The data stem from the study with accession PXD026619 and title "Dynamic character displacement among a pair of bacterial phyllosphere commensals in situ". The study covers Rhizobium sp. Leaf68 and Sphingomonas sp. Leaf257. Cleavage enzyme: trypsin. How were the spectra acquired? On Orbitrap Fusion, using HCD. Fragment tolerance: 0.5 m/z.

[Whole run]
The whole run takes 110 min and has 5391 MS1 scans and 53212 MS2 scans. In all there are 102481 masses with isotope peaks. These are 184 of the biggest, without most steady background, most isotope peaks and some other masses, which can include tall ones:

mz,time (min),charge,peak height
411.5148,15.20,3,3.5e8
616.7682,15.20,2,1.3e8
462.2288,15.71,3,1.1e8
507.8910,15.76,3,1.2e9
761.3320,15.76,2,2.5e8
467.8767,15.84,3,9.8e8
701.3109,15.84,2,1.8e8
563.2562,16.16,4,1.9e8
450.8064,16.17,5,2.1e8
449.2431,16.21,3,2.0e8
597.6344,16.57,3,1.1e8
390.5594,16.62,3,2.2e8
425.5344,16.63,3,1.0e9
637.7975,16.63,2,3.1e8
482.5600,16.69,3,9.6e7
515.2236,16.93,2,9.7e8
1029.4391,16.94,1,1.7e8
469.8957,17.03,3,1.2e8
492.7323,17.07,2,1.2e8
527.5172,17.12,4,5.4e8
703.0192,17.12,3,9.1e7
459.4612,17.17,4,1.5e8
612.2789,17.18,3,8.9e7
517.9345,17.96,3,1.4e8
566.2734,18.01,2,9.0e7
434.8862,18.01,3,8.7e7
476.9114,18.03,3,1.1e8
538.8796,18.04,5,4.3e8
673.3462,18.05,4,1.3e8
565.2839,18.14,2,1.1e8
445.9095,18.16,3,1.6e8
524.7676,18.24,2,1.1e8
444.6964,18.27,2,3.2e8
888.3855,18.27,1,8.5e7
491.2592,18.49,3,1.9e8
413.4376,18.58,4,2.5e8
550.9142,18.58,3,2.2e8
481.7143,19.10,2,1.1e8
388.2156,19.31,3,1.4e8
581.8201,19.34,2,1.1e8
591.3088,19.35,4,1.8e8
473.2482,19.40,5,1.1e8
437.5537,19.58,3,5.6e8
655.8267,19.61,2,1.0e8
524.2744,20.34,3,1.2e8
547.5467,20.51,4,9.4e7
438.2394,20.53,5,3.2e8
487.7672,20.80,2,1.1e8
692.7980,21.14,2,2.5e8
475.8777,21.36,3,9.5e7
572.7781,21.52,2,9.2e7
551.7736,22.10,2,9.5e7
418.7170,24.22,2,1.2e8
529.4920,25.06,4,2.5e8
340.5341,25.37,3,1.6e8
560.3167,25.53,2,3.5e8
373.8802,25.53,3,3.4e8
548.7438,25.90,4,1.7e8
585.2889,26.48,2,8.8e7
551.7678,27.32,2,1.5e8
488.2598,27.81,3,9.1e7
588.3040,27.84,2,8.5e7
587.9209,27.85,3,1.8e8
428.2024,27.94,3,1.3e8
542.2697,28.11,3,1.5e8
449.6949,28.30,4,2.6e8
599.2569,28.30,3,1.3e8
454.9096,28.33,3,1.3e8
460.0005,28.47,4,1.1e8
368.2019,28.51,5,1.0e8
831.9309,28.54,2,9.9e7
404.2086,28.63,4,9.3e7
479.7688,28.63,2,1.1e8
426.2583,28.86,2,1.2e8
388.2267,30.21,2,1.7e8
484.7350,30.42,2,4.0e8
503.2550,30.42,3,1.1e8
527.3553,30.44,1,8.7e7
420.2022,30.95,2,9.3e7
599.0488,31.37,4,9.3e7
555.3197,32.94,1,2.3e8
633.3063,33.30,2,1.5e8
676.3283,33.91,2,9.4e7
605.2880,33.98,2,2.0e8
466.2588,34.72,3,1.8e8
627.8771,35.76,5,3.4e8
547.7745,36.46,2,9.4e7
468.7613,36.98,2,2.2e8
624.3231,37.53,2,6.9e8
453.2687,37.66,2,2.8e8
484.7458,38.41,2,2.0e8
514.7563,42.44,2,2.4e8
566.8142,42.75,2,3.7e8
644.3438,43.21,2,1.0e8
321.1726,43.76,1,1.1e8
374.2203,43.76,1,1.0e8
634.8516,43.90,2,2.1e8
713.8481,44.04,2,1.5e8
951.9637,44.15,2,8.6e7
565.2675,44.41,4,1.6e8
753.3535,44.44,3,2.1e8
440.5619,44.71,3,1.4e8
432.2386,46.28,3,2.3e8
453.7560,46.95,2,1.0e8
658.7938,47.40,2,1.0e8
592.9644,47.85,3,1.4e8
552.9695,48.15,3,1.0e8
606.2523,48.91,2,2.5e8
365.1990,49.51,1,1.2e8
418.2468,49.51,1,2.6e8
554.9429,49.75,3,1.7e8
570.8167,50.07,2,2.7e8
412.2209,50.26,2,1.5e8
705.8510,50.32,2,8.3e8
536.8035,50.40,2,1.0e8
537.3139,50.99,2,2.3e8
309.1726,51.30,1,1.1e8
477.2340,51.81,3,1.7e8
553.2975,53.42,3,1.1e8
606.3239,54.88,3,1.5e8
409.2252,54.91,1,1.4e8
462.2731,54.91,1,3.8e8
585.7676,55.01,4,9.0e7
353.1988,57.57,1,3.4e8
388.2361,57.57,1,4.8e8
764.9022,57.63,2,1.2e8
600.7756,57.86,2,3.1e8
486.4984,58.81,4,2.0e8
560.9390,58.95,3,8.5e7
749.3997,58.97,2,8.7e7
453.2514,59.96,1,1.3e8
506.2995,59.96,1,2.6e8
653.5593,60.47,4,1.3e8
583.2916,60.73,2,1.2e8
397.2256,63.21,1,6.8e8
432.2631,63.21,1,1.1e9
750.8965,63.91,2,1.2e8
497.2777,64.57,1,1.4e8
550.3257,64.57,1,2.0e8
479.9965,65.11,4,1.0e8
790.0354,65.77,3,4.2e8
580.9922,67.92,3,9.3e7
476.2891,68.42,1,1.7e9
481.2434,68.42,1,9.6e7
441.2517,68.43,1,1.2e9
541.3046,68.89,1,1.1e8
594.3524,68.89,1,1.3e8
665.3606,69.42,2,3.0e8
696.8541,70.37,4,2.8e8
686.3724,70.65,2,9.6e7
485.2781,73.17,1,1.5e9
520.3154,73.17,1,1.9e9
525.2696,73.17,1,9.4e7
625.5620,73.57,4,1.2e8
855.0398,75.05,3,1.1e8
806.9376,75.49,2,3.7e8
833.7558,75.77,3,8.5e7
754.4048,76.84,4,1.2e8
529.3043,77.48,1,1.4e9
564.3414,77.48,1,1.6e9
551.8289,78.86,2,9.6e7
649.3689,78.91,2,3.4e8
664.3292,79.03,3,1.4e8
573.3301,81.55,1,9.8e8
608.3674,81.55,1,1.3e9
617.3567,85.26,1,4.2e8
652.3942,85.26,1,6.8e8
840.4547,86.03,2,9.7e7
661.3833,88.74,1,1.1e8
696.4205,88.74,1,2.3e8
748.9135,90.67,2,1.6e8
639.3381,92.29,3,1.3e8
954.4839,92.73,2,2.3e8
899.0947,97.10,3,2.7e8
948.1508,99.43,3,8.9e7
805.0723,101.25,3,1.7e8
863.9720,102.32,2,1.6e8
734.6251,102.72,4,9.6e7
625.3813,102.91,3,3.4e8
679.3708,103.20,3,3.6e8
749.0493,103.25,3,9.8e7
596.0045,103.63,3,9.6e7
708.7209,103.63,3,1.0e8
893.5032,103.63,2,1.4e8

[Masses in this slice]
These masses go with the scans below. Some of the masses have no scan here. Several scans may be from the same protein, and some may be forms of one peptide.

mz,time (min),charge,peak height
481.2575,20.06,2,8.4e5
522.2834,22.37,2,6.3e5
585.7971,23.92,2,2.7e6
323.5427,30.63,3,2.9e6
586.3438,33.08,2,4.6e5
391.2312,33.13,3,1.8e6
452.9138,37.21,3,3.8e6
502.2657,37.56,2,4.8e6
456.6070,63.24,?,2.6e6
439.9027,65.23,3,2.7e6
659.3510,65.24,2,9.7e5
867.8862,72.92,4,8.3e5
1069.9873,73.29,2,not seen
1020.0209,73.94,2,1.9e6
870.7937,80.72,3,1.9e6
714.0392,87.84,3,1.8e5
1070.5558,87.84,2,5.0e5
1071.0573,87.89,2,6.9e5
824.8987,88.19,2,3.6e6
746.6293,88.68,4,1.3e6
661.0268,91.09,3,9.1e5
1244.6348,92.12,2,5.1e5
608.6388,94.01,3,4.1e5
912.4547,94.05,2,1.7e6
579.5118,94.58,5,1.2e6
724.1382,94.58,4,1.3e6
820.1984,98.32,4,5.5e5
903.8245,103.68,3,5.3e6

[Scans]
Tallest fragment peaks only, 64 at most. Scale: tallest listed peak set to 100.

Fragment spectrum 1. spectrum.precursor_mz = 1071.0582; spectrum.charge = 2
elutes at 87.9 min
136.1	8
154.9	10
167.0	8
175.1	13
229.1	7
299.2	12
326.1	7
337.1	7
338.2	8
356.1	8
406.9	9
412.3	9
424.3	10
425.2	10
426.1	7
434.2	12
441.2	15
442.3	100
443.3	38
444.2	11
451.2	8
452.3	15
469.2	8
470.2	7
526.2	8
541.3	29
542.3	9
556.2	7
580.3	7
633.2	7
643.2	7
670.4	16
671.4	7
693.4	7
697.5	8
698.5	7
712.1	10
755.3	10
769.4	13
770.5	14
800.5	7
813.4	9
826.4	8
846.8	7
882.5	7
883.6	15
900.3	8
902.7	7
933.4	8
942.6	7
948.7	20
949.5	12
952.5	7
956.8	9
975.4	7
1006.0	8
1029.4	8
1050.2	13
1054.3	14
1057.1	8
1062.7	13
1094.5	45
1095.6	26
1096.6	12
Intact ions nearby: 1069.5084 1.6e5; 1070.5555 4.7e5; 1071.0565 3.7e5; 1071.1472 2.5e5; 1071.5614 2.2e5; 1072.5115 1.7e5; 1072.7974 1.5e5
Candidate: GPSNLSGTGFQPDIVEVPGIR with an M+1 precursor 0.99
Assignments:
  175.1 y(1)
  442.3 y(4)
  541.3 y(5)
  670.4 y(6)
  769.4 y(7)
  882.5 y(8)
  1094.5 y(10)
  154.9 b(2)
  356.1 b(4)
  469.2 b(5)
  556.2 b(6)
  424.3 y(4)-H2O
  425.2 y(4)-NH3
  338.2 b(4)-H2O
  451.2 b(5)-H2O
  452.3 b(5)-NH3
  900.3 b(10)-H2O
  1029.4 b(11)-NH3
  441.2 a(5)
  443.3 y(4) 13C
  542.3 y(5) 13C
  671.4 y(6) 13C
  1095.6 y(10) 13C

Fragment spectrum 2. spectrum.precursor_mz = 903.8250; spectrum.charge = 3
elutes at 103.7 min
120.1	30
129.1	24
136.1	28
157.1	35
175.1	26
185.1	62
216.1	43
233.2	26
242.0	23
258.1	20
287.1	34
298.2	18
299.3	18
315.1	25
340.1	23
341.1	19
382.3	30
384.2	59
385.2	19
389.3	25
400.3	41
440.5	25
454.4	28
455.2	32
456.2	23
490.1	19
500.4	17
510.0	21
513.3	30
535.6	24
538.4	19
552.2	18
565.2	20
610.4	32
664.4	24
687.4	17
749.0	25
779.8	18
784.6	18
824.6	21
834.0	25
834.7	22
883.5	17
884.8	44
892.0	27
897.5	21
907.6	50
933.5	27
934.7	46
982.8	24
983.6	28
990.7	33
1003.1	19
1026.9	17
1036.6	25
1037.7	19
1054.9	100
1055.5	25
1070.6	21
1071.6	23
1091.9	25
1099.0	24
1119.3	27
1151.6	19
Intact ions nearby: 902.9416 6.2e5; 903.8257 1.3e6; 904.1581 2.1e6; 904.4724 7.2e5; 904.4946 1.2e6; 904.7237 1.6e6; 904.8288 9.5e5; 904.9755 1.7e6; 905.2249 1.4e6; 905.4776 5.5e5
Candidate: LASQIGSGLSGVLYVLDEPSIGLHQR 0.90
Assignments:
  175.1 y(1)
  610.4 y(5)
  907.6 y(8)
  454.4 y(8)++
  1036.6 y(9)
  1151.6 y(10)
  1099.0 y(21)++
  185.1 b(2)
  400.3 b(4)
  513.3 b(5)
  382.3 b(4)-H2O
  897.5 b(10)-NH3
  157.1 y(1)-H2O or a(2)
  1070.6 b(12) or y(20)++
  136.1 immonium Y
  1037.7 y(9) 13C

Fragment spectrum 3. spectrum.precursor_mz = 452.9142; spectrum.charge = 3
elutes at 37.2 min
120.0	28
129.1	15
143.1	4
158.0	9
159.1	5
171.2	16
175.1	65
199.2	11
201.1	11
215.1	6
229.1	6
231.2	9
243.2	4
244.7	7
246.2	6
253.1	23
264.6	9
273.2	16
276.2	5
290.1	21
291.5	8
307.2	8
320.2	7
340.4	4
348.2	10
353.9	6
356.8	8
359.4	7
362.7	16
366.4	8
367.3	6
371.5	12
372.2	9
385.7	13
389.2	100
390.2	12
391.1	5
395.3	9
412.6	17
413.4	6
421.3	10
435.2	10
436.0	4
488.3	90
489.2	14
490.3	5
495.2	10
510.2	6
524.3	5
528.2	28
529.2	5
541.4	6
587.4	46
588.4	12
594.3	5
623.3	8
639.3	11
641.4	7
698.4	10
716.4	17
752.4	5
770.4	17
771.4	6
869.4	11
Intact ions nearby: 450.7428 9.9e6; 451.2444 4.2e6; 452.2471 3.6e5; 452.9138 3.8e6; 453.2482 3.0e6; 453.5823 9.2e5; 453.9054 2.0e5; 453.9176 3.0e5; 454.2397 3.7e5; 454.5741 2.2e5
Candidate: FKHDIEVVVDR 0.99
Assignments:
  175.1 y(1)
  290.1 y(2)
  389.2 y(3)
  488.3 y(4)
  244.7 y(4)++
  587.4 y(5)
  716.4 y(6)
  541.4 y(9)++
  276.2 b(2)
  413.4 b(3)
  528.2 b(4)
  264.6 b(4)++
  641.4 b(5)
  770.4 b(6)
  385.7 b(6)++
  869.4 b(7)
  435.2 b(7)++
  698.4 y(6)-H2O
  510.2 b(4)-H2O
  623.3 b(5)-H2O
  752.4 b(6)-H2O
  120.0 immonium F
  390.2 y(3) 13C
  489.2 y(4) 13C
  529.2 b(4) 13C
  588.4 y(5) 13C
  771.4 b(6) 13C

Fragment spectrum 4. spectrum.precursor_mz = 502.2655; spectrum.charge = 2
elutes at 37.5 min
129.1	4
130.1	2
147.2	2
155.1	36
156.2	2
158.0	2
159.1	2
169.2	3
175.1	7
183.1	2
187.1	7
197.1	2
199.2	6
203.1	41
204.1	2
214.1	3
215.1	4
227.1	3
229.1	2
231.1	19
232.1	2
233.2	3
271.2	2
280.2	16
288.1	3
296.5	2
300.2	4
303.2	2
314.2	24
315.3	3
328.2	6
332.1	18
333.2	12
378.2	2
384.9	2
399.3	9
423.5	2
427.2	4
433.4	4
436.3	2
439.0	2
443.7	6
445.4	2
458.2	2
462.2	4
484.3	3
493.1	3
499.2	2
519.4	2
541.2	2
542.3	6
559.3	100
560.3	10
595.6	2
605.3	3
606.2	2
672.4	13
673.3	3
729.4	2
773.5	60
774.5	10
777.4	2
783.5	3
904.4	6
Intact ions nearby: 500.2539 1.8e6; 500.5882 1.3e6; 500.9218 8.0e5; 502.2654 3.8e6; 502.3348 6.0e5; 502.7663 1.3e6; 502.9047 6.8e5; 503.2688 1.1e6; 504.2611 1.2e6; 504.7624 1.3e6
Candidate: VMTLPEGTR 0.98
Assignments:
  175.1 y(1)
  333.2 y(3)
  462.2 y(4)
  559.3 y(5)
  280.2 y(5)++
  672.4 y(6)
  773.5 y(7)
  904.4 y(8)
  231.1 b(2)
  332.1 b(3)
  541.2 y(5)-H2O
  314.2 b(3)-H2O
  427.2 b(4)-H2O
  203.1 a(2)
  560.3 y(5) 13C
  673.3 y(6) 13C
  774.5 y(7) 13C

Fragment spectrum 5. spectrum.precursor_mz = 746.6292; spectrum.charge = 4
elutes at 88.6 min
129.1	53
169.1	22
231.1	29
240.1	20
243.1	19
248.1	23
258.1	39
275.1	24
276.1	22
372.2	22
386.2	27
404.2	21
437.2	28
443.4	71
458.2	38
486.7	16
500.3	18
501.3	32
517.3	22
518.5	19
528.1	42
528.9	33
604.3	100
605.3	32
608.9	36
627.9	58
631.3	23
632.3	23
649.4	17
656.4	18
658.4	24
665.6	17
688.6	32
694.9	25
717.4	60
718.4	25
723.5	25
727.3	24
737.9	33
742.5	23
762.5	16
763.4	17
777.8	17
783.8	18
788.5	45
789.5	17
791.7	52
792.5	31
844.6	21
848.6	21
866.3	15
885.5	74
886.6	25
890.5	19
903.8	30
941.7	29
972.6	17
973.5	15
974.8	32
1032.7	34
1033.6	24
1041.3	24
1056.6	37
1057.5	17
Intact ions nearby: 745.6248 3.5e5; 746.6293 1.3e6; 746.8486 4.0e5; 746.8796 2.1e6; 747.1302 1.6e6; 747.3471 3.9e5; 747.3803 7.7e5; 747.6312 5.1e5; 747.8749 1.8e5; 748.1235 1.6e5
Candidate: QFLEMMQKPDVDHIEGLSPAISIEQK 0.90
Assignments:
  275.1 y(2)
  404.2 y(3)
  517.3 y(4)
  604.3 y(5)
  717.4 y(6)
  788.5 y(7)
  885.5 y(8)
  443.4 y(8)++
  972.6 y(9)
  974.8 y(18)++
  649.4 b(5)
  129.1 y(1)-H2O
  386.2 y(3)-H2O
  372.2 b(3)-NH3
  631.3 b(5)-H2O
  632.3 b(5)-NH3
  763.4 b(6)-NH3
  890.5 b(7)-H2O
  248.1 a(2)
  258.1 b(2)-H2O or y(2)-NH3
  500.3 b(4)-H2O or y(4)-NH3
  903.8 y(24)+++ or b(24)+++
  742.5 precursor-H2O++++
  605.3 y(5) 13C
  718.4 y(6) 13C
  789.5 y(7) 13C
  886.6 y(8) 13C

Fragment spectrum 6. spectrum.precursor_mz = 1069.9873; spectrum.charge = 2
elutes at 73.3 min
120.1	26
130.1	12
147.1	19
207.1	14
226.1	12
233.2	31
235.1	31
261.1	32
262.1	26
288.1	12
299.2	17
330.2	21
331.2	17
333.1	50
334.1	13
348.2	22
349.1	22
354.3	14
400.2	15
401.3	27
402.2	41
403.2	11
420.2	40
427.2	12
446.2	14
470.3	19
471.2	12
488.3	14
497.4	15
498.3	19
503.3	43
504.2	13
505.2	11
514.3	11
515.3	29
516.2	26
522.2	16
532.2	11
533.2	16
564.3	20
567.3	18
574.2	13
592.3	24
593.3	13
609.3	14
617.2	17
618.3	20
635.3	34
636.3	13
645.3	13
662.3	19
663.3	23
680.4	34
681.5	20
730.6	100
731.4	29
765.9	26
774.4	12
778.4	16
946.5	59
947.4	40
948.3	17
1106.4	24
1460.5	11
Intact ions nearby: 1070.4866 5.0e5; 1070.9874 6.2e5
Candidate: LFSFNAPQGAC[+57.0215]PAC[+57.0215]DGLGEK 0.99
Assignments:
  147.1 y(1)
  333.1 y(3)
  446.2 y(4)
  503.3 y(5)
  618.3 y(6)
  778.4 y(7)
  946.5 y(9)
  1106.4 y(10)
  730.6 y(14)++
  765.9 y(15)++
  261.1 b(2)
  348.2 b(3)
  609.3 b(5)
  680.4 b(6)
  130.1 y(1)-NH3
  330.2 b(3)-H2O
  592.3 b(5)-NH3
  662.3 b(6)-H2O
  663.3 b(6)-NH3
  233.2 a(2)
  120.1 immonium F
  504.2 y(5) 13C
  947.4 y(9) 13C

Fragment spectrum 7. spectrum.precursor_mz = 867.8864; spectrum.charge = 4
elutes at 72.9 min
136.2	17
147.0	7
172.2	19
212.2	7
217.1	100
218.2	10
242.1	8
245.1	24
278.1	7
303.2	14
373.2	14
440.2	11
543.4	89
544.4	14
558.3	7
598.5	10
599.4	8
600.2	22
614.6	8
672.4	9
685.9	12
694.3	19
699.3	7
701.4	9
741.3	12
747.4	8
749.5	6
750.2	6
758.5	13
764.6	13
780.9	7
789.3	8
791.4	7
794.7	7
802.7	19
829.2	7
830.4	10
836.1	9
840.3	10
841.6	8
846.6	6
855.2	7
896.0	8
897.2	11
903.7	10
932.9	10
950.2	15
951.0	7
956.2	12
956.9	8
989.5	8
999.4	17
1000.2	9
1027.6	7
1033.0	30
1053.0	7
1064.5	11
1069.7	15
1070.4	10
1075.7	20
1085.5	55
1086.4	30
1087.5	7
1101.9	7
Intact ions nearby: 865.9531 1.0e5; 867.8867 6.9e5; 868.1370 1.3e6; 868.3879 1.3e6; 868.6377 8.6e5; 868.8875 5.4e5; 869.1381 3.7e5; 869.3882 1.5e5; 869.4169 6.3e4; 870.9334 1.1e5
Candidate: MLQTESAWMREELANYQSSQPC[+57.0215]EVC[+57.0215]HGAR 0.99
Assignments:
  303.2 y(3)
  440.2 y(4)
  600.2 y(5)
  699.3 y(6)
  1085.5 y(9)
  543.4 y(9)++
  694.3 y(12)++
  758.5 y(13)++
  840.3 y(14)++
  897.2 y(15)++
  903.7 y(22)+++
  956.2 y(24)+++
  999.4 y(25)+++
  245.1 b(2)
  373.2 b(3)
  896.0 b(15)++
  217.1 a(2)
  136.2 immonium Y
  1086.4 y(9) 13C

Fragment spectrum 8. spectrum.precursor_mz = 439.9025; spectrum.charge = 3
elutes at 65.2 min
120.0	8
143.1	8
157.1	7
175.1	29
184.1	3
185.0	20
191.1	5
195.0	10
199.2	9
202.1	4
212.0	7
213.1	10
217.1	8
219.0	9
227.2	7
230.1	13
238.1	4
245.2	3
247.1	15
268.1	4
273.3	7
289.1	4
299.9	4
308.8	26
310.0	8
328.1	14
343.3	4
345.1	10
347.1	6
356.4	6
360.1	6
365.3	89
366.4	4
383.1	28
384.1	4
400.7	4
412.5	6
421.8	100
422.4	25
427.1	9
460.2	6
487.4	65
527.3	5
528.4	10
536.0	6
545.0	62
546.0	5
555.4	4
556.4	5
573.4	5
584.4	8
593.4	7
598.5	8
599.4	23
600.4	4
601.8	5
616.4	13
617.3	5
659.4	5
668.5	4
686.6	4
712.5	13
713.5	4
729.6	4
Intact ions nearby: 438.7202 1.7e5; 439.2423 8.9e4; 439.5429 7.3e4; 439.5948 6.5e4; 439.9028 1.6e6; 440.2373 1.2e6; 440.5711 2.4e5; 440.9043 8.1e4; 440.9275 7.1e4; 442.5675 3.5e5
Candidate: DNDMLLATLRR 0.98
Assignments:
  175.1 y(1)
  616.4 y(5)
  308.8 y(5)++
  365.3 y(6)++
  421.8 y(7)++
  487.4 y(8)++
  545.0 y(9)++
  230.1 b(2)
  345.1 b(3)
  527.3 y(4)-H2O
  528.4 y(4)-NH3
  599.4 y(5)-NH3
  212.0 b(2)-H2O
  213.1 b(2)-NH3
  328.1 b(3)-NH3
  202.1 a(2)
  600.4 y(5)-NH3 13C
  617.3 y(5) 13C

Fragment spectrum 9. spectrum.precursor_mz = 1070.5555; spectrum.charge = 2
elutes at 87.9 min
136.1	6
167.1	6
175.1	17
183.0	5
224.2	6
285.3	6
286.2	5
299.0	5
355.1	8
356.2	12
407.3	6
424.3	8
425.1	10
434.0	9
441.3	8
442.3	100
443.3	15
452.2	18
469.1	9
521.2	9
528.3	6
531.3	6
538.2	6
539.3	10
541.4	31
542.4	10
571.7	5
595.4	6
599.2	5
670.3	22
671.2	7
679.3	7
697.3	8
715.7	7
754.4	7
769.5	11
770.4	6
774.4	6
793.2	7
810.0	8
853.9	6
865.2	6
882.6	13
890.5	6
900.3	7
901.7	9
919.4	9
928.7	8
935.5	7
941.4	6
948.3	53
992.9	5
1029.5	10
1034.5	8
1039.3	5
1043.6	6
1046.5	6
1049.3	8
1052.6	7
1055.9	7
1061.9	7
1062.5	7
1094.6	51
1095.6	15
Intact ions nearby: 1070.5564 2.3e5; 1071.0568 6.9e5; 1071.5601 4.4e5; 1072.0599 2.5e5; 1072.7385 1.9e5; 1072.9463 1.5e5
Candidate: GPSNLSGTGFQPDIVEVPGIR 0.99
Assignments:
  175.1 y(1)
  442.3 y(4)
  541.4 y(5)
  670.3 y(6)
  769.5 y(7)
  882.6 y(8)
  1094.6 y(10)
  356.2 b(4)
  469.1 b(5)
  1046.5 b(11)
  424.3 y(4)-H2O
  224.2 b(3)-H2O
  452.2 b(5)-NH3
  539.3 b(6)-NH3
  595.4 b(7)-H2O
  697.3 b(8)-NH3
  754.4 b(9)-NH3
  1029.5 b(11)-NH3
  441.3 a(5)
  528.3 a(6)
  890.5 a(10)
  443.3 y(4) 13C
  542.4 y(5) 13C
  671.2 y(6) 13C
  770.4 y(7) 13C
  1095.6 y(10) 13C

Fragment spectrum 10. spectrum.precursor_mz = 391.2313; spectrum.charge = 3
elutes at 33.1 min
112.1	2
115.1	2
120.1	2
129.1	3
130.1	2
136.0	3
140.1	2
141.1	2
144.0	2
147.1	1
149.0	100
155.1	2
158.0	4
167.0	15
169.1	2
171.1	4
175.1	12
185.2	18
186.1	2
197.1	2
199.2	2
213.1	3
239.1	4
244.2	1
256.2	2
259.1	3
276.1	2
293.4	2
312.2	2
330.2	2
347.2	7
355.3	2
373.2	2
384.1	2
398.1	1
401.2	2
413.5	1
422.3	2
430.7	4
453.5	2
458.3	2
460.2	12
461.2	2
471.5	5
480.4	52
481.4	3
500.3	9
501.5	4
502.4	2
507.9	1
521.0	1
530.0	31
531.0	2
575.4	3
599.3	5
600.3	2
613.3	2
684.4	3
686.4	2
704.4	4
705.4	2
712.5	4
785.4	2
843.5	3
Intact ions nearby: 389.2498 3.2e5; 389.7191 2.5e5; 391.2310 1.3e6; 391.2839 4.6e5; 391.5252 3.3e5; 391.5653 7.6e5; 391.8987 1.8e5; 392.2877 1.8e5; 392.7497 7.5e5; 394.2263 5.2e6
Candidate: LVVREDIATR 0.99
Assignments:
  175.1 y(1)
  276.1 y(2)
  347.2 y(3)
  460.2 y(4)
  575.4 y(5)
  704.4 y(6)
  430.7 y(7)++
  480.4 y(8)++
  530.0 y(9)++
  213.1 b(2)
  712.5 b(6)
  259.1 y(2)-NH3
  330.2 y(3)-NH3
  843.5 y(7)-NH3
  185.2 a(2)
  461.2 y(4) 13C
  705.4 y(6) 13C

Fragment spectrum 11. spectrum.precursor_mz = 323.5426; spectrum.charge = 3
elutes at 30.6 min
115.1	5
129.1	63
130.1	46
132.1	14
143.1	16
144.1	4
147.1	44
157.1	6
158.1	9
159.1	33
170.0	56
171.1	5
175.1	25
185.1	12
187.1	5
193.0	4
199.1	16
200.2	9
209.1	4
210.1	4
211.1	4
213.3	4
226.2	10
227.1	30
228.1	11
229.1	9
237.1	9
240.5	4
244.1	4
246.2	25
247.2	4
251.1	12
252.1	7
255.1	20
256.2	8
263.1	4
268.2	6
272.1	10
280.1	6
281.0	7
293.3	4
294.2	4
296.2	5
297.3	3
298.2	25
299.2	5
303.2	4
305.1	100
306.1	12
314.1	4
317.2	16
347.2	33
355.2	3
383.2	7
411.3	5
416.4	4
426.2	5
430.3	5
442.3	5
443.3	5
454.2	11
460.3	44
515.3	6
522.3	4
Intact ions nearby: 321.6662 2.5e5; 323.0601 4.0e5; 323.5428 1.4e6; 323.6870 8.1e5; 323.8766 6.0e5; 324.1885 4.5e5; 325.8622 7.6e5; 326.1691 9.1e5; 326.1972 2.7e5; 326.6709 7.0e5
Candidate: LKPEALAVK 0.60; or ALLKPEAVK 0.35
Another sequence also explains some of the peaks.
Assignments under the best match:
  147.1 y(1)
  246.2 y(2)
  317.2 y(3)
  430.3 y(4)
  251.1 y(5)++
  170.0 b(3)++
  129.1 y(1)-H2O

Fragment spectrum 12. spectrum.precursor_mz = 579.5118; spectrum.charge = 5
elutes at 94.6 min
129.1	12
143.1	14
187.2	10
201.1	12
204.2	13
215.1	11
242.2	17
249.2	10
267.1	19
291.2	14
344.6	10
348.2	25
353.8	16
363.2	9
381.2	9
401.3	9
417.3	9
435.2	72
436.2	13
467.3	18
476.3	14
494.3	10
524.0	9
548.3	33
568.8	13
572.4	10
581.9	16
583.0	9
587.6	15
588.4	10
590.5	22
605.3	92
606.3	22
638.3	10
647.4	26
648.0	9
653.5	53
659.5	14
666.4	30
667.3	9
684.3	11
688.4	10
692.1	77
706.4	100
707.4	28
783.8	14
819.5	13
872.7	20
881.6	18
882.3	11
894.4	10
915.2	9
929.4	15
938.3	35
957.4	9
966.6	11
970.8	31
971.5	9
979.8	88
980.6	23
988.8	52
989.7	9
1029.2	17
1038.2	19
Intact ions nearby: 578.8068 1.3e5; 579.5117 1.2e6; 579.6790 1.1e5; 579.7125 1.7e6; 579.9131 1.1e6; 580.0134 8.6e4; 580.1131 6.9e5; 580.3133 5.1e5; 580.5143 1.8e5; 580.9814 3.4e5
Candidate: EHNLKDVDIDIPRDTLTVITGLSGSGK 0.99
Assignments:
  204.2 y(2)
  291.2 y(3)
  348.2 y(4)
  435.2 y(5)
  548.3 y(6)
  605.3 y(7)
  706.4 y(8)
  353.8 y(8)++
  819.5 y(9)
  267.1 b(2)
  381.2 b(3)
  494.3 b(4)
  590.5 b(10)++
  881.6 b(15)++
  938.3 b(16)++
  988.8 b(17)++
  1038.2 b(18)++
  129.1 y(1)-H2O
  688.4 y(8)-H2O
  249.2 b(2)-H2O
  979.8 b(17)-H2O++
  476.3 b(8)++ or b(4)-H2O
  588.4 y(7)-NH3 or b(15)+++
  436.2 y(5) 13C
  606.3 y(7) 13C
  707.4 y(8) 13C

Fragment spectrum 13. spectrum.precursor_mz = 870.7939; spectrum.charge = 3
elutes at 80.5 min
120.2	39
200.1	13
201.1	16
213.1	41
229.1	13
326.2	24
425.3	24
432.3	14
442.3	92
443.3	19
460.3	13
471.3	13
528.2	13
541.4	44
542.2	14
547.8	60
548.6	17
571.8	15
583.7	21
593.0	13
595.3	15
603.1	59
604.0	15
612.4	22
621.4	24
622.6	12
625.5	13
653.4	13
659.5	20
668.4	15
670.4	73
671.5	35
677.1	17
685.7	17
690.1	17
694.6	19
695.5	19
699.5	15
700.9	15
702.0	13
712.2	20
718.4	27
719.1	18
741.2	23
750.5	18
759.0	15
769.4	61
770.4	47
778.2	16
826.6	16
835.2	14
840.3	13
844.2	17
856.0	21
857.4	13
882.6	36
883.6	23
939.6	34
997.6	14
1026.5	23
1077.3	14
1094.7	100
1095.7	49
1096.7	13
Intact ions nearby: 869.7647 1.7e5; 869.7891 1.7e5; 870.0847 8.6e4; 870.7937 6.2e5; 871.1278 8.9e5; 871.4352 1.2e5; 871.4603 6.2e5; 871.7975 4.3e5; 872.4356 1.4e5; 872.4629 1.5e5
Compared with scan 9, the neutral mass is about 470.26 Da heavier. Recurring here: that scan's y(4), y(5), y(6), y(7), y(8) and y(10). Shifted by that mass: that scan's b(5) to 939.6 (b(9) here).
Candidate: VTNRGPSNLSGTGFQPDIVEVPGIR 0.99
Assignments:
  442.3 y(4)
  541.4 y(5)
  670.4 y(6)
  769.4 y(7)
  882.6 y(8)
  997.6 y(9)
  1094.7 y(10)
  547.8 y(10)++
  685.7 y(12)++
  201.1 b(2)
  471.3 b(4)
  625.5 b(6)
  939.6 b(9)
  1026.5 b(10)
  593.0 b(12)++
  621.4 b(13)++
  759.0 b(15)++
  425.3 y(4)-NH3
  653.4 y(6)-NH3
  856.0 b(17)-H2O++
  120.2 immonium F
  542.2 y(5) 13C
  671.5 y(6) 13C
  883.6 y(8) 13C
  1095.7 y(10) 13C

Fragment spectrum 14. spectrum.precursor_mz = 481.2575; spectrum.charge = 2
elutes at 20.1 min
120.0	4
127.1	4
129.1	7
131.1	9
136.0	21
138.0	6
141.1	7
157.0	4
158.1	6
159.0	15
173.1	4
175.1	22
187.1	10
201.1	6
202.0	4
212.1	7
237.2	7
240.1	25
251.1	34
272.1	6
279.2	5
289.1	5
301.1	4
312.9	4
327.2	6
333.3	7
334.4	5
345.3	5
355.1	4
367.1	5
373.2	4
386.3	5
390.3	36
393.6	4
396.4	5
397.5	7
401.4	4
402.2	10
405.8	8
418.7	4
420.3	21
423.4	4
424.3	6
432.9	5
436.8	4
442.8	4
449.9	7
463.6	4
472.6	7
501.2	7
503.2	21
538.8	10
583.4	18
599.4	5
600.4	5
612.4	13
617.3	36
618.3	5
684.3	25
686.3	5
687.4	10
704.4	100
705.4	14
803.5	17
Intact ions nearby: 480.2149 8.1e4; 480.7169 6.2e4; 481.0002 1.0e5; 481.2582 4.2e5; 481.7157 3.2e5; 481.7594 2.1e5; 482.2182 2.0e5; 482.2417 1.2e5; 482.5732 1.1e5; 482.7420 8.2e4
Candidate: GTVSNLTNR 0.99
Assignments:
  175.1 y(1)
  289.1 y(2)
  390.3 y(3)
  503.2 y(4)
  617.3 y(5)
  704.4 y(6)
  803.5 y(7)
  402.2 y(7)++
  159.0 b(2)
  345.3 b(4)
  158.1 y(1)-NH3
  272.1 y(2)-NH3
  373.2 y(3)-NH3
  599.4 y(5)-H2O
  686.3 y(6)-H2O
  687.4 y(6)-NH3
  141.1 b(2)-H2O
  240.1 b(3)-H2O
  327.2 b(4)-H2O
  131.1 a(2)
  618.3 y(5) 13C
  705.4 y(6) 13C

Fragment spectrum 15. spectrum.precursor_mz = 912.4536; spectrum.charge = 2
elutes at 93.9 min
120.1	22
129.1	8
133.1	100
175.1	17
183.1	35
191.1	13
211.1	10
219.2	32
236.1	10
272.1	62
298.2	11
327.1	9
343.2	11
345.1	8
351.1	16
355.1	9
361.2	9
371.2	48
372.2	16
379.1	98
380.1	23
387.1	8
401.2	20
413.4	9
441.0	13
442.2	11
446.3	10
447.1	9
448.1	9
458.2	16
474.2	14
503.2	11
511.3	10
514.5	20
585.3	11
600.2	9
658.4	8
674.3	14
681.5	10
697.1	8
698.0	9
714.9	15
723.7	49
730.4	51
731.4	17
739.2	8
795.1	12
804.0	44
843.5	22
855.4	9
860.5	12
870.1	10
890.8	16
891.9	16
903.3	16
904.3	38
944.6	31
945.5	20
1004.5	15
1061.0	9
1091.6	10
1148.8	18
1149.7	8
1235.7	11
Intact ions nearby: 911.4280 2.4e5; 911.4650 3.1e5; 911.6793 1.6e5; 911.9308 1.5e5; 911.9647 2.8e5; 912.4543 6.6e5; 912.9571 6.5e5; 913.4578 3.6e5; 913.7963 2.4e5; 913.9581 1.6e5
Candidate: FAC[+57.0215]PISGFTISEIEPR 0.99
Assignments:
  175.1 y(1)
  272.1 y(2)
  401.2 y(3)
  730.4 y(6)
  843.5 y(7)
  944.6 y(8)
  1091.6 y(9)
  1235.7 y(11)
  723.7 y(13)++
  219.2 b(2)
  379.1 b(3)
  361.2 b(3)-H2O
  458.2 b(4)-H2O
  658.4 b(6)-H2O
  191.1 a(2)
  351.1 a(3)
  904.3 precursor-NH3++
  380.1 b(3) 13C
  731.4 y(6) 13C
  945.5 y(8) 13C

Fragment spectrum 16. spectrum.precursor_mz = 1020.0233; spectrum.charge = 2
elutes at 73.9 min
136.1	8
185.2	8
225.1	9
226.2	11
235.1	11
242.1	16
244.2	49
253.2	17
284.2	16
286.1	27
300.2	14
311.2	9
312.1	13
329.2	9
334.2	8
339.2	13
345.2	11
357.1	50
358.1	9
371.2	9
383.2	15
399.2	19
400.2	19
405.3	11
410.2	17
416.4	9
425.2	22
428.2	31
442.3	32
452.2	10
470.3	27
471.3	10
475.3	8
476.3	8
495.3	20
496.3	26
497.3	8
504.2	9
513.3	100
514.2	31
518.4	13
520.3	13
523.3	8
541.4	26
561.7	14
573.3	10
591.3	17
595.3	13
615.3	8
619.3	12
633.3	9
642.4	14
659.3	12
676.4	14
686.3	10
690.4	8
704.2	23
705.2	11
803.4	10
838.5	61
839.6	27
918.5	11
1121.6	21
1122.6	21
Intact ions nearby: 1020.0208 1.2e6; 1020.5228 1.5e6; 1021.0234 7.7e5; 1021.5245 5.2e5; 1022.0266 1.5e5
Candidate: LADGLAYVDPADPVEPATPK 0.99
Assignments:
  244.2 y(2)
  345.2 y(3)
  416.4 y(4)
  513.3 y(5)
  642.4 y(6)
  838.5 y(8)
  1121.6 y(11)
  185.2 b(2)
  300.2 b(3)
  357.1 b(4)
  470.3 b(5)
  541.4 b(6)
  704.2 b(7)
  803.4 b(8)
  918.5 b(9)
  226.2 y(2)-H2O
  495.3 y(5)-H2O
  496.3 y(5)-NH3
  339.2 b(4)-H2O
  452.2 b(5)-H2O
  523.3 b(6)-H2O
  686.3 b(7)-H2O
  329.2 a(4)
  442.3 a(5)
  676.4 a(7)
  136.1 immonium Y
  358.1 b(4) 13C
  471.3 b(5) 13C
  497.3 y(5)-NH3 13C
  514.2 y(5) 13C
  705.2 b(7) 13C
  839.6 y(8) 13C

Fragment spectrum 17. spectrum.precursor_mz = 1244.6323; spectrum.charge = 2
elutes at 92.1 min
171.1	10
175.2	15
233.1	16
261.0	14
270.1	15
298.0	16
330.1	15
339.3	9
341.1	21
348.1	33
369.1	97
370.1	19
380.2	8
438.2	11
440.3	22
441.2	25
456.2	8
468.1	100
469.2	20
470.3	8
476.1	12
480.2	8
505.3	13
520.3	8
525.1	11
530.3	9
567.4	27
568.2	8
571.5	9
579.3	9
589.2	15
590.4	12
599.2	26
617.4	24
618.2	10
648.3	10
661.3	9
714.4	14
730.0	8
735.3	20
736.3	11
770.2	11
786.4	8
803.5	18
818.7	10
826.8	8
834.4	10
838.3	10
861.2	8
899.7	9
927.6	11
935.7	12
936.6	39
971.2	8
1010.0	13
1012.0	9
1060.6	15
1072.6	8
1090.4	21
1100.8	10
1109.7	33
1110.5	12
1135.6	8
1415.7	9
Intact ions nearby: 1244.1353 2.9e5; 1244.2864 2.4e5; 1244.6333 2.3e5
Candidate: VGIPYSPATGEPIAAQTVSQMVDR with an M+1 precursor 0.98
Assignments:
  175.2 y(1)
  520.3 y(4)
  648.3 y(5)
  735.3 y(6)
  834.4 y(7)
  1415.7 y(13)
  1109.7 y(21)++
  530.3 b(5)
  617.4 b(6)
  714.4 b(7)
  1072.6 b(11)
  339.3 a(4)
  736.3 y(6) 13C

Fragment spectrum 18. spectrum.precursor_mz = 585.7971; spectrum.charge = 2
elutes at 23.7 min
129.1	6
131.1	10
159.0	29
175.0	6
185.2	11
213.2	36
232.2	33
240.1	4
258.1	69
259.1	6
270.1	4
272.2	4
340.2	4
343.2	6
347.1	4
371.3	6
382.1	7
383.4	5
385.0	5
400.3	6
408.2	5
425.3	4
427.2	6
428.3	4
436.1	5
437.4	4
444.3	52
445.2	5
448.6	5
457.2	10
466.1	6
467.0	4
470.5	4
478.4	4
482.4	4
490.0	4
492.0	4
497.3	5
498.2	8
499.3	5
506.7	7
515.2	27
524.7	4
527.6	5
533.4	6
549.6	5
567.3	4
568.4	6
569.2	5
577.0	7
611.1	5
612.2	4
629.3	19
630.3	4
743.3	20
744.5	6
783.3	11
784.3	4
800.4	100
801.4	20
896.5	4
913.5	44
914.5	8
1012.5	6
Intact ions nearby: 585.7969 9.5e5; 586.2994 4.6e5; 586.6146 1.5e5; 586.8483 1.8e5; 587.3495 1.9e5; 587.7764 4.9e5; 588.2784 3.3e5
Candidate: SAVLGNNAPDGR 0.99
Assignments:
  175.0 y(1)
  232.2 y(2)
  347.1 y(3)
  444.3 y(4)
  515.2 y(5)
  629.3 y(6)
  743.3 y(7)
  800.4 y(8)
  913.5 y(9)
  457.2 y(9)++
  1012.5 y(10)
  159.0 b(2)
  258.1 b(3)
  371.3 b(4)
  428.3 b(5)
  427.2 y(4)-NH3
  497.3 y(5)-H2O
  783.3 y(8)-NH3
  896.5 y(9)-NH3
  240.1 b(3)-H2O
  131.1 a(2)
  343.2 a(4)
  400.3 a(5)
  445.2 y(4) 13C
  630.3 y(6) 13C
  744.5 y(7) 13C
  784.3 y(8)-NH3 13C
  801.4 y(8) 13C
  914.5 y(9) 13C

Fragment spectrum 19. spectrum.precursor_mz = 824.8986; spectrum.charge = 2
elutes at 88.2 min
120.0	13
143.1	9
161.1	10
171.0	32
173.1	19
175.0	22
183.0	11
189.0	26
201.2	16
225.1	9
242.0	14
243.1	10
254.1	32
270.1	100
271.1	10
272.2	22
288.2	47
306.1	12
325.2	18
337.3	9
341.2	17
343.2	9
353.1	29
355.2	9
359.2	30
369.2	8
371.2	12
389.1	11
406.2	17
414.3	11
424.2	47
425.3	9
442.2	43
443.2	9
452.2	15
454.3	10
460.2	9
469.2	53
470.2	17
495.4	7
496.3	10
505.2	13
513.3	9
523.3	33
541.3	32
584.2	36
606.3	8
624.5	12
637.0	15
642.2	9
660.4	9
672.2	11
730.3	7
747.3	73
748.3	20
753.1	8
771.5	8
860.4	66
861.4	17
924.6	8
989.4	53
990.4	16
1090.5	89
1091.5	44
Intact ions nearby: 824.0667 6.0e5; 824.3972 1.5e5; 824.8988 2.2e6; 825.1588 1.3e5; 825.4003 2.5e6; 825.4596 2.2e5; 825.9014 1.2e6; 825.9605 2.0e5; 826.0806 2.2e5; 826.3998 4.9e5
Candidate: STVATVTEIYDYMR 0.99
Assignments:
  175.0 y(1)
  306.1 y(2)
  469.2 y(3)
  584.2 y(4)
  747.3 y(5)
  860.4 y(6)
  989.4 y(7)
  495.4 y(7)++
  1090.5 y(8)
  189.0 b(2)
  288.2 b(3)
  359.2 b(4)
  460.2 b(5)
  660.4 b(7)
  452.2 y(3)-NH3
  730.3 y(5)-NH3
  171.0 b(2)-H2O
  270.1 b(3)-H2O
  341.2 b(4)-H2O
  442.2 b(5)-H2O
  541.3 b(6)-H2O
  771.5 b(8)-H2O
  161.1 a(2)
  443.2 b(5)-H2O 13C
  470.2 y(3) 13C
  748.3 y(5) 13C
  861.4 y(6) 13C
  990.4 y(7) 13C
  1091.5 y(8) 13C

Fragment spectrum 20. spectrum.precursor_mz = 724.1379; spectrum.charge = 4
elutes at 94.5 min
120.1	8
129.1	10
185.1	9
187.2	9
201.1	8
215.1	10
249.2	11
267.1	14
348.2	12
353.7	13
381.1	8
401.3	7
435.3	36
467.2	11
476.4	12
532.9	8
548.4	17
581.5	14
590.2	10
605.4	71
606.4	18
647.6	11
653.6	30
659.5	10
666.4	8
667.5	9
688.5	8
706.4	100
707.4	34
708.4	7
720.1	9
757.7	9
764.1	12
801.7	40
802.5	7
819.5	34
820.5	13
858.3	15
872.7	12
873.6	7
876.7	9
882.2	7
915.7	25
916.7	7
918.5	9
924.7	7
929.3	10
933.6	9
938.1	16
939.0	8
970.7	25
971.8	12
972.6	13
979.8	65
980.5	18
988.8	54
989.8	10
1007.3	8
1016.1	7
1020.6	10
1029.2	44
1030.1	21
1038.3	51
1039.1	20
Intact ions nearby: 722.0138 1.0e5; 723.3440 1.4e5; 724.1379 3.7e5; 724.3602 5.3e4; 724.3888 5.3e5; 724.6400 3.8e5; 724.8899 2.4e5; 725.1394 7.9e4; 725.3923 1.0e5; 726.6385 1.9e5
Same neutral mass as scan 12, in a different charge state and at about the same time. Shared peaks include scan 12's b(17)++, b(18)++, y(4), y(5), y(6), y(7), y(8) and y(9).
Candidate: EHNLKDVDIDIPRDTLTVITGLSGSGK 0.99
Assignments:
  348.2 y(4)
  435.3 y(5)
  548.4 y(6)
  605.4 y(7)
  706.4 y(8)
  819.5 y(9)
  918.5 y(10)
  801.7 y(16)++
  858.3 y(17)++
  915.7 y(18)++
  876.7 y(25)+++
  267.1 b(2)
  381.1 b(3)
  476.4 b(8)++
  532.9 b(9)++
  938.1 b(16)++
  988.8 b(17)++
  1038.3 b(18)++
  764.1 b(20)+++
  129.1 y(1)-H2O
  187.2 y(2)-NH3
  688.5 y(8)-H2O
  1020.6 y(20)-H2O++
  249.2 b(2)-H2O
  933.6 b(8)-H2O
  872.7 b(15)-H2O++
  979.8 b(17)-H2O++
  606.4 y(7) 13C
  707.4 y(8) 13C
  820.5 y(9) 13C

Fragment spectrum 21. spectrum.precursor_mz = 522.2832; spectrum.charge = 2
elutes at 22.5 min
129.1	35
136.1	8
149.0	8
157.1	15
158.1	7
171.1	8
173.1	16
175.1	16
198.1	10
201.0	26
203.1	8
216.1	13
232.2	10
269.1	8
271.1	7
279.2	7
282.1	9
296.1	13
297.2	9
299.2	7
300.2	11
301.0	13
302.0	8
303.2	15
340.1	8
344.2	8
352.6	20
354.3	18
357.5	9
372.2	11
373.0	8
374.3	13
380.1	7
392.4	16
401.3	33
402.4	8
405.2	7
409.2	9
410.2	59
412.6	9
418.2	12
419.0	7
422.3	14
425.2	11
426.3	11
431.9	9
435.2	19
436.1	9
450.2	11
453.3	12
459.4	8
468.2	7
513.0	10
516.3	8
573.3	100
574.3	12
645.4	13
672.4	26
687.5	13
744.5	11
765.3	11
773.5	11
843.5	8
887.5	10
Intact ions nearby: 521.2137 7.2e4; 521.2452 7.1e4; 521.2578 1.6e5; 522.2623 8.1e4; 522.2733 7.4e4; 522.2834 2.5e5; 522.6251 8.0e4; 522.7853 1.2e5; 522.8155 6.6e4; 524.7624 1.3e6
Candidate: GVNTVGNVAGR 0.99
Assignments:
  175.1 y(1)
  232.2 y(2)
  303.2 y(3)
  516.3 y(5)
  573.3 y(6)
  672.4 y(7)
  773.5 y(8)
  887.5 y(9)
  157.1 b(2)
  271.1 b(3)
  372.2 b(4)
  354.3 b(4)-H2O
  453.3 b(5)-H2O
  129.1 a(2)
  344.2 a(4)
  574.3 y(6) 13C

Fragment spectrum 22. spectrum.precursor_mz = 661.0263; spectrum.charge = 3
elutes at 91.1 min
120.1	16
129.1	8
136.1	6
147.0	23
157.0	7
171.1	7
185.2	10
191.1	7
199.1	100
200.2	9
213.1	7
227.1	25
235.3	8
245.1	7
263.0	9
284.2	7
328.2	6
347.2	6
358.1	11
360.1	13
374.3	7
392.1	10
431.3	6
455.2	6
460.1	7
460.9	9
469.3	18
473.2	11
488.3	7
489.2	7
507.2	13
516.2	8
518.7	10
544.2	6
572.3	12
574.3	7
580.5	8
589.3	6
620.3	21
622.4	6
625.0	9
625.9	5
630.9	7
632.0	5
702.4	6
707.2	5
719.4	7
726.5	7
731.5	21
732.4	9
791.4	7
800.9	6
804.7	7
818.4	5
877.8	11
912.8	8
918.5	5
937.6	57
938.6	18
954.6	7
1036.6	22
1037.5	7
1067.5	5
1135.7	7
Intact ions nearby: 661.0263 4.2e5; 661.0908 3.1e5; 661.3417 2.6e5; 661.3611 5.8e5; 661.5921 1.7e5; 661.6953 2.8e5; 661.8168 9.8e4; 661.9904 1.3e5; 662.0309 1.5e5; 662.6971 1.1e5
Candidate: LIFDEDLVVPNHELSIK 0.99
Assignments:
  147.0 y(1)
  347.2 y(3)
  589.3 y(5)
  726.5 y(6)
  937.6 y(8)
  469.3 y(8)++
  1036.6 y(9)
  518.7 y(9)++
  1135.7 y(10)
  625.0 y(11)++
  804.7 y(14)++
  877.8 y(15)++
  227.1 b(2)
  374.3 b(3)
  489.2 b(4)
  473.2 b(8)++
  129.1 y(1)-H2O
  572.3 y(5)-NH3
  199.1 a(2)
  120.1 immonium F
  938.6 y(8) 13C
  1037.5 y(9) 13C

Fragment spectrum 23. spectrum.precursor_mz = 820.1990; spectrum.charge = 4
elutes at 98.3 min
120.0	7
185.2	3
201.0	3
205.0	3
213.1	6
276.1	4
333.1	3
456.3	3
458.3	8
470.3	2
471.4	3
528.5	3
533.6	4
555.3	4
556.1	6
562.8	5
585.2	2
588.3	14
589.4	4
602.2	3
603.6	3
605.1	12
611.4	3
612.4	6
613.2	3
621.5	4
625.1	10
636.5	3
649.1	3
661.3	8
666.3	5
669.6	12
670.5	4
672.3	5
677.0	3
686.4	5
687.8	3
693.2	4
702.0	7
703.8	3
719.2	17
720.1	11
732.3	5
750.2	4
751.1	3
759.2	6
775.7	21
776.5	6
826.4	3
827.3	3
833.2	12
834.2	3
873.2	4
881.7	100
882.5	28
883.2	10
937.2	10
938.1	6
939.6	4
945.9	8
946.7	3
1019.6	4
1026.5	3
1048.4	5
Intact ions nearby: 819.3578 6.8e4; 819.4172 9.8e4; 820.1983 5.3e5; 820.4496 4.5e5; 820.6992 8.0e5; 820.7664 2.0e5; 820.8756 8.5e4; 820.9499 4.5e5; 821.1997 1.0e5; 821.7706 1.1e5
Compared with scan 13, this peptide measures about 667.41 Da heavier. Recurring here: scan 13's b(2), b(4) and b(9). Shifted by that mass, divided by the ion's charge: that scan's y(10)++ to 881.7 (y(16)++ here).
Candidate: VTNRGPSNLSGTGFQPDIVEVPGIRLDLVAR 0.99
Assignments:
  458.3 y(4)
  686.4 y(6)
  605.1 y(11)++
  669.6 y(12)++
  719.2 y(13)++
  775.7 y(14)++
  833.2 y(15)++
  881.7 y(16)++
  588.3 y(16)+++
  945.9 y(17)++
  201.0 b(2)
  471.4 b(4)
  826.4 b(8)
  939.6 b(9)
  120.0 immonium F

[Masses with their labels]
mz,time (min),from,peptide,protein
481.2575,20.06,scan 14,GTVSNLTNR,PRC-barrel domain-containing protein (A0ABU5LP83)
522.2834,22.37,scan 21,GVNTVGNVAGR,PRC-barrel domain-containing protein (A0ABU5LP83)
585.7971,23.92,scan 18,SAVLGNNAPDGR,uvrA
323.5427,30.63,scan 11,LKPEALAVK (uncertain),"uvrA, if the peptide is right"
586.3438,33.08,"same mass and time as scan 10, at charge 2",LVVREDIATR,uvrA
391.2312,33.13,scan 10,LVVREDIATR,uvrA
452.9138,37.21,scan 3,FKHDIEVVVDR,uvrA
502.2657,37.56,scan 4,VMTLPEGTR,uvrA
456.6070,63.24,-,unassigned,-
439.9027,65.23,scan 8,DNDMLLATLRR,uvrA
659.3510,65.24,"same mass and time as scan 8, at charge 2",DNDMLLATLRR,uvrA
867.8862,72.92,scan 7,MLQTESAWMREELANYQSSQPC[+57.0215]EVC[+57.0215]HGAR,uvrA
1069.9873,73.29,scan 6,LFSFNAPQGAC[+57.0215]PAC[+57.0215]DGLGEK,uvrA
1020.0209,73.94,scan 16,LADGLAYVDPADPVEPATPK,uvrA
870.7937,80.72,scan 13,VTNRGPSNLSGTGFQPDIVEVPGIR,TonB-dependent receptor (A0ABU5LPS2)
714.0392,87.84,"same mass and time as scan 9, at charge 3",GPSNLSGTGFQPDIVEVPGIR,TonB-dependent receptor (A0ABU5LPS2)
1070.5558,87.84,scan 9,GPSNLSGTGFQPDIVEVPGIR,TonB-dependent receptor (A0ABU5LPS2)
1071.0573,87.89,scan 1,GPSNLSGTGFQPDIVEVPGIR with an M+1 precursor,TonB-dependent receptor (A0ABU5LPS2)
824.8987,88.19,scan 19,STVATVTEIYDYMR,uvrA
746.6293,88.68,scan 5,QFLEMMQKPDVDHIEGLSPAISIEQK,uvrA
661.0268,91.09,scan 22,LIFDEDLVVPNHELSIK,uvrA
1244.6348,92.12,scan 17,VGIPYSPATGEPIAAQTVSQMVDR with an M+1 precursor,uvrA
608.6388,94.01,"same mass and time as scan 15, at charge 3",FAC[+57.0215]PISGFTISEIEPR,uvrA
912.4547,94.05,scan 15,FAC[+57.0215]PISGFTISEIEPR,uvrA
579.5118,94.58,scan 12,EHNLKDVDIDIPRDTLTVITGLSGSGK,uvrA
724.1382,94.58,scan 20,EHNLKDVDIDIPRDTLTVITGLSGSGK,uvrA
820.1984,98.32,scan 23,VTNRGPSNLSGTGFQPDIVEVPGIRLDLVAR,TonB-dependent receptor (A0ABU5LPS2)
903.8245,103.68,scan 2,LASQIGSGLSGVLYVLDEPSIGLHQR,uvrA

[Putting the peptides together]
- Scans 1, 9, 13 and 23: 3 peptides of TonB-dependent receptor (N4G62_07860, A0ABU5LPS2, Sphingomonas sanguinis). These scans cover residues 857-887 of its 942 residues.
- Scans 2, 3, 4, 5, 6, 7, 8, 10, 12, 15, 16, 17, 18, 19, 20 and 22: 15 peptides of UvrABC system protein A (uvrA, A0ABU5LVC9, Sphingomonas sanguinis). These scans cover residues 12-38, 64-89, 97-110, 116-148, 197-217, 228-259, 266-318, 402-430 and 516-552 of its 966 residues. Scan 11 may belong here too.
- Scans 14 and 21: 2 peptides of PRC-barrel domain-containing protein (N4G62_06785, A0ABU5LP83, Sphingomonas sanguinis). These scans cover residues 144-154 and 168-176 of its 288 residues.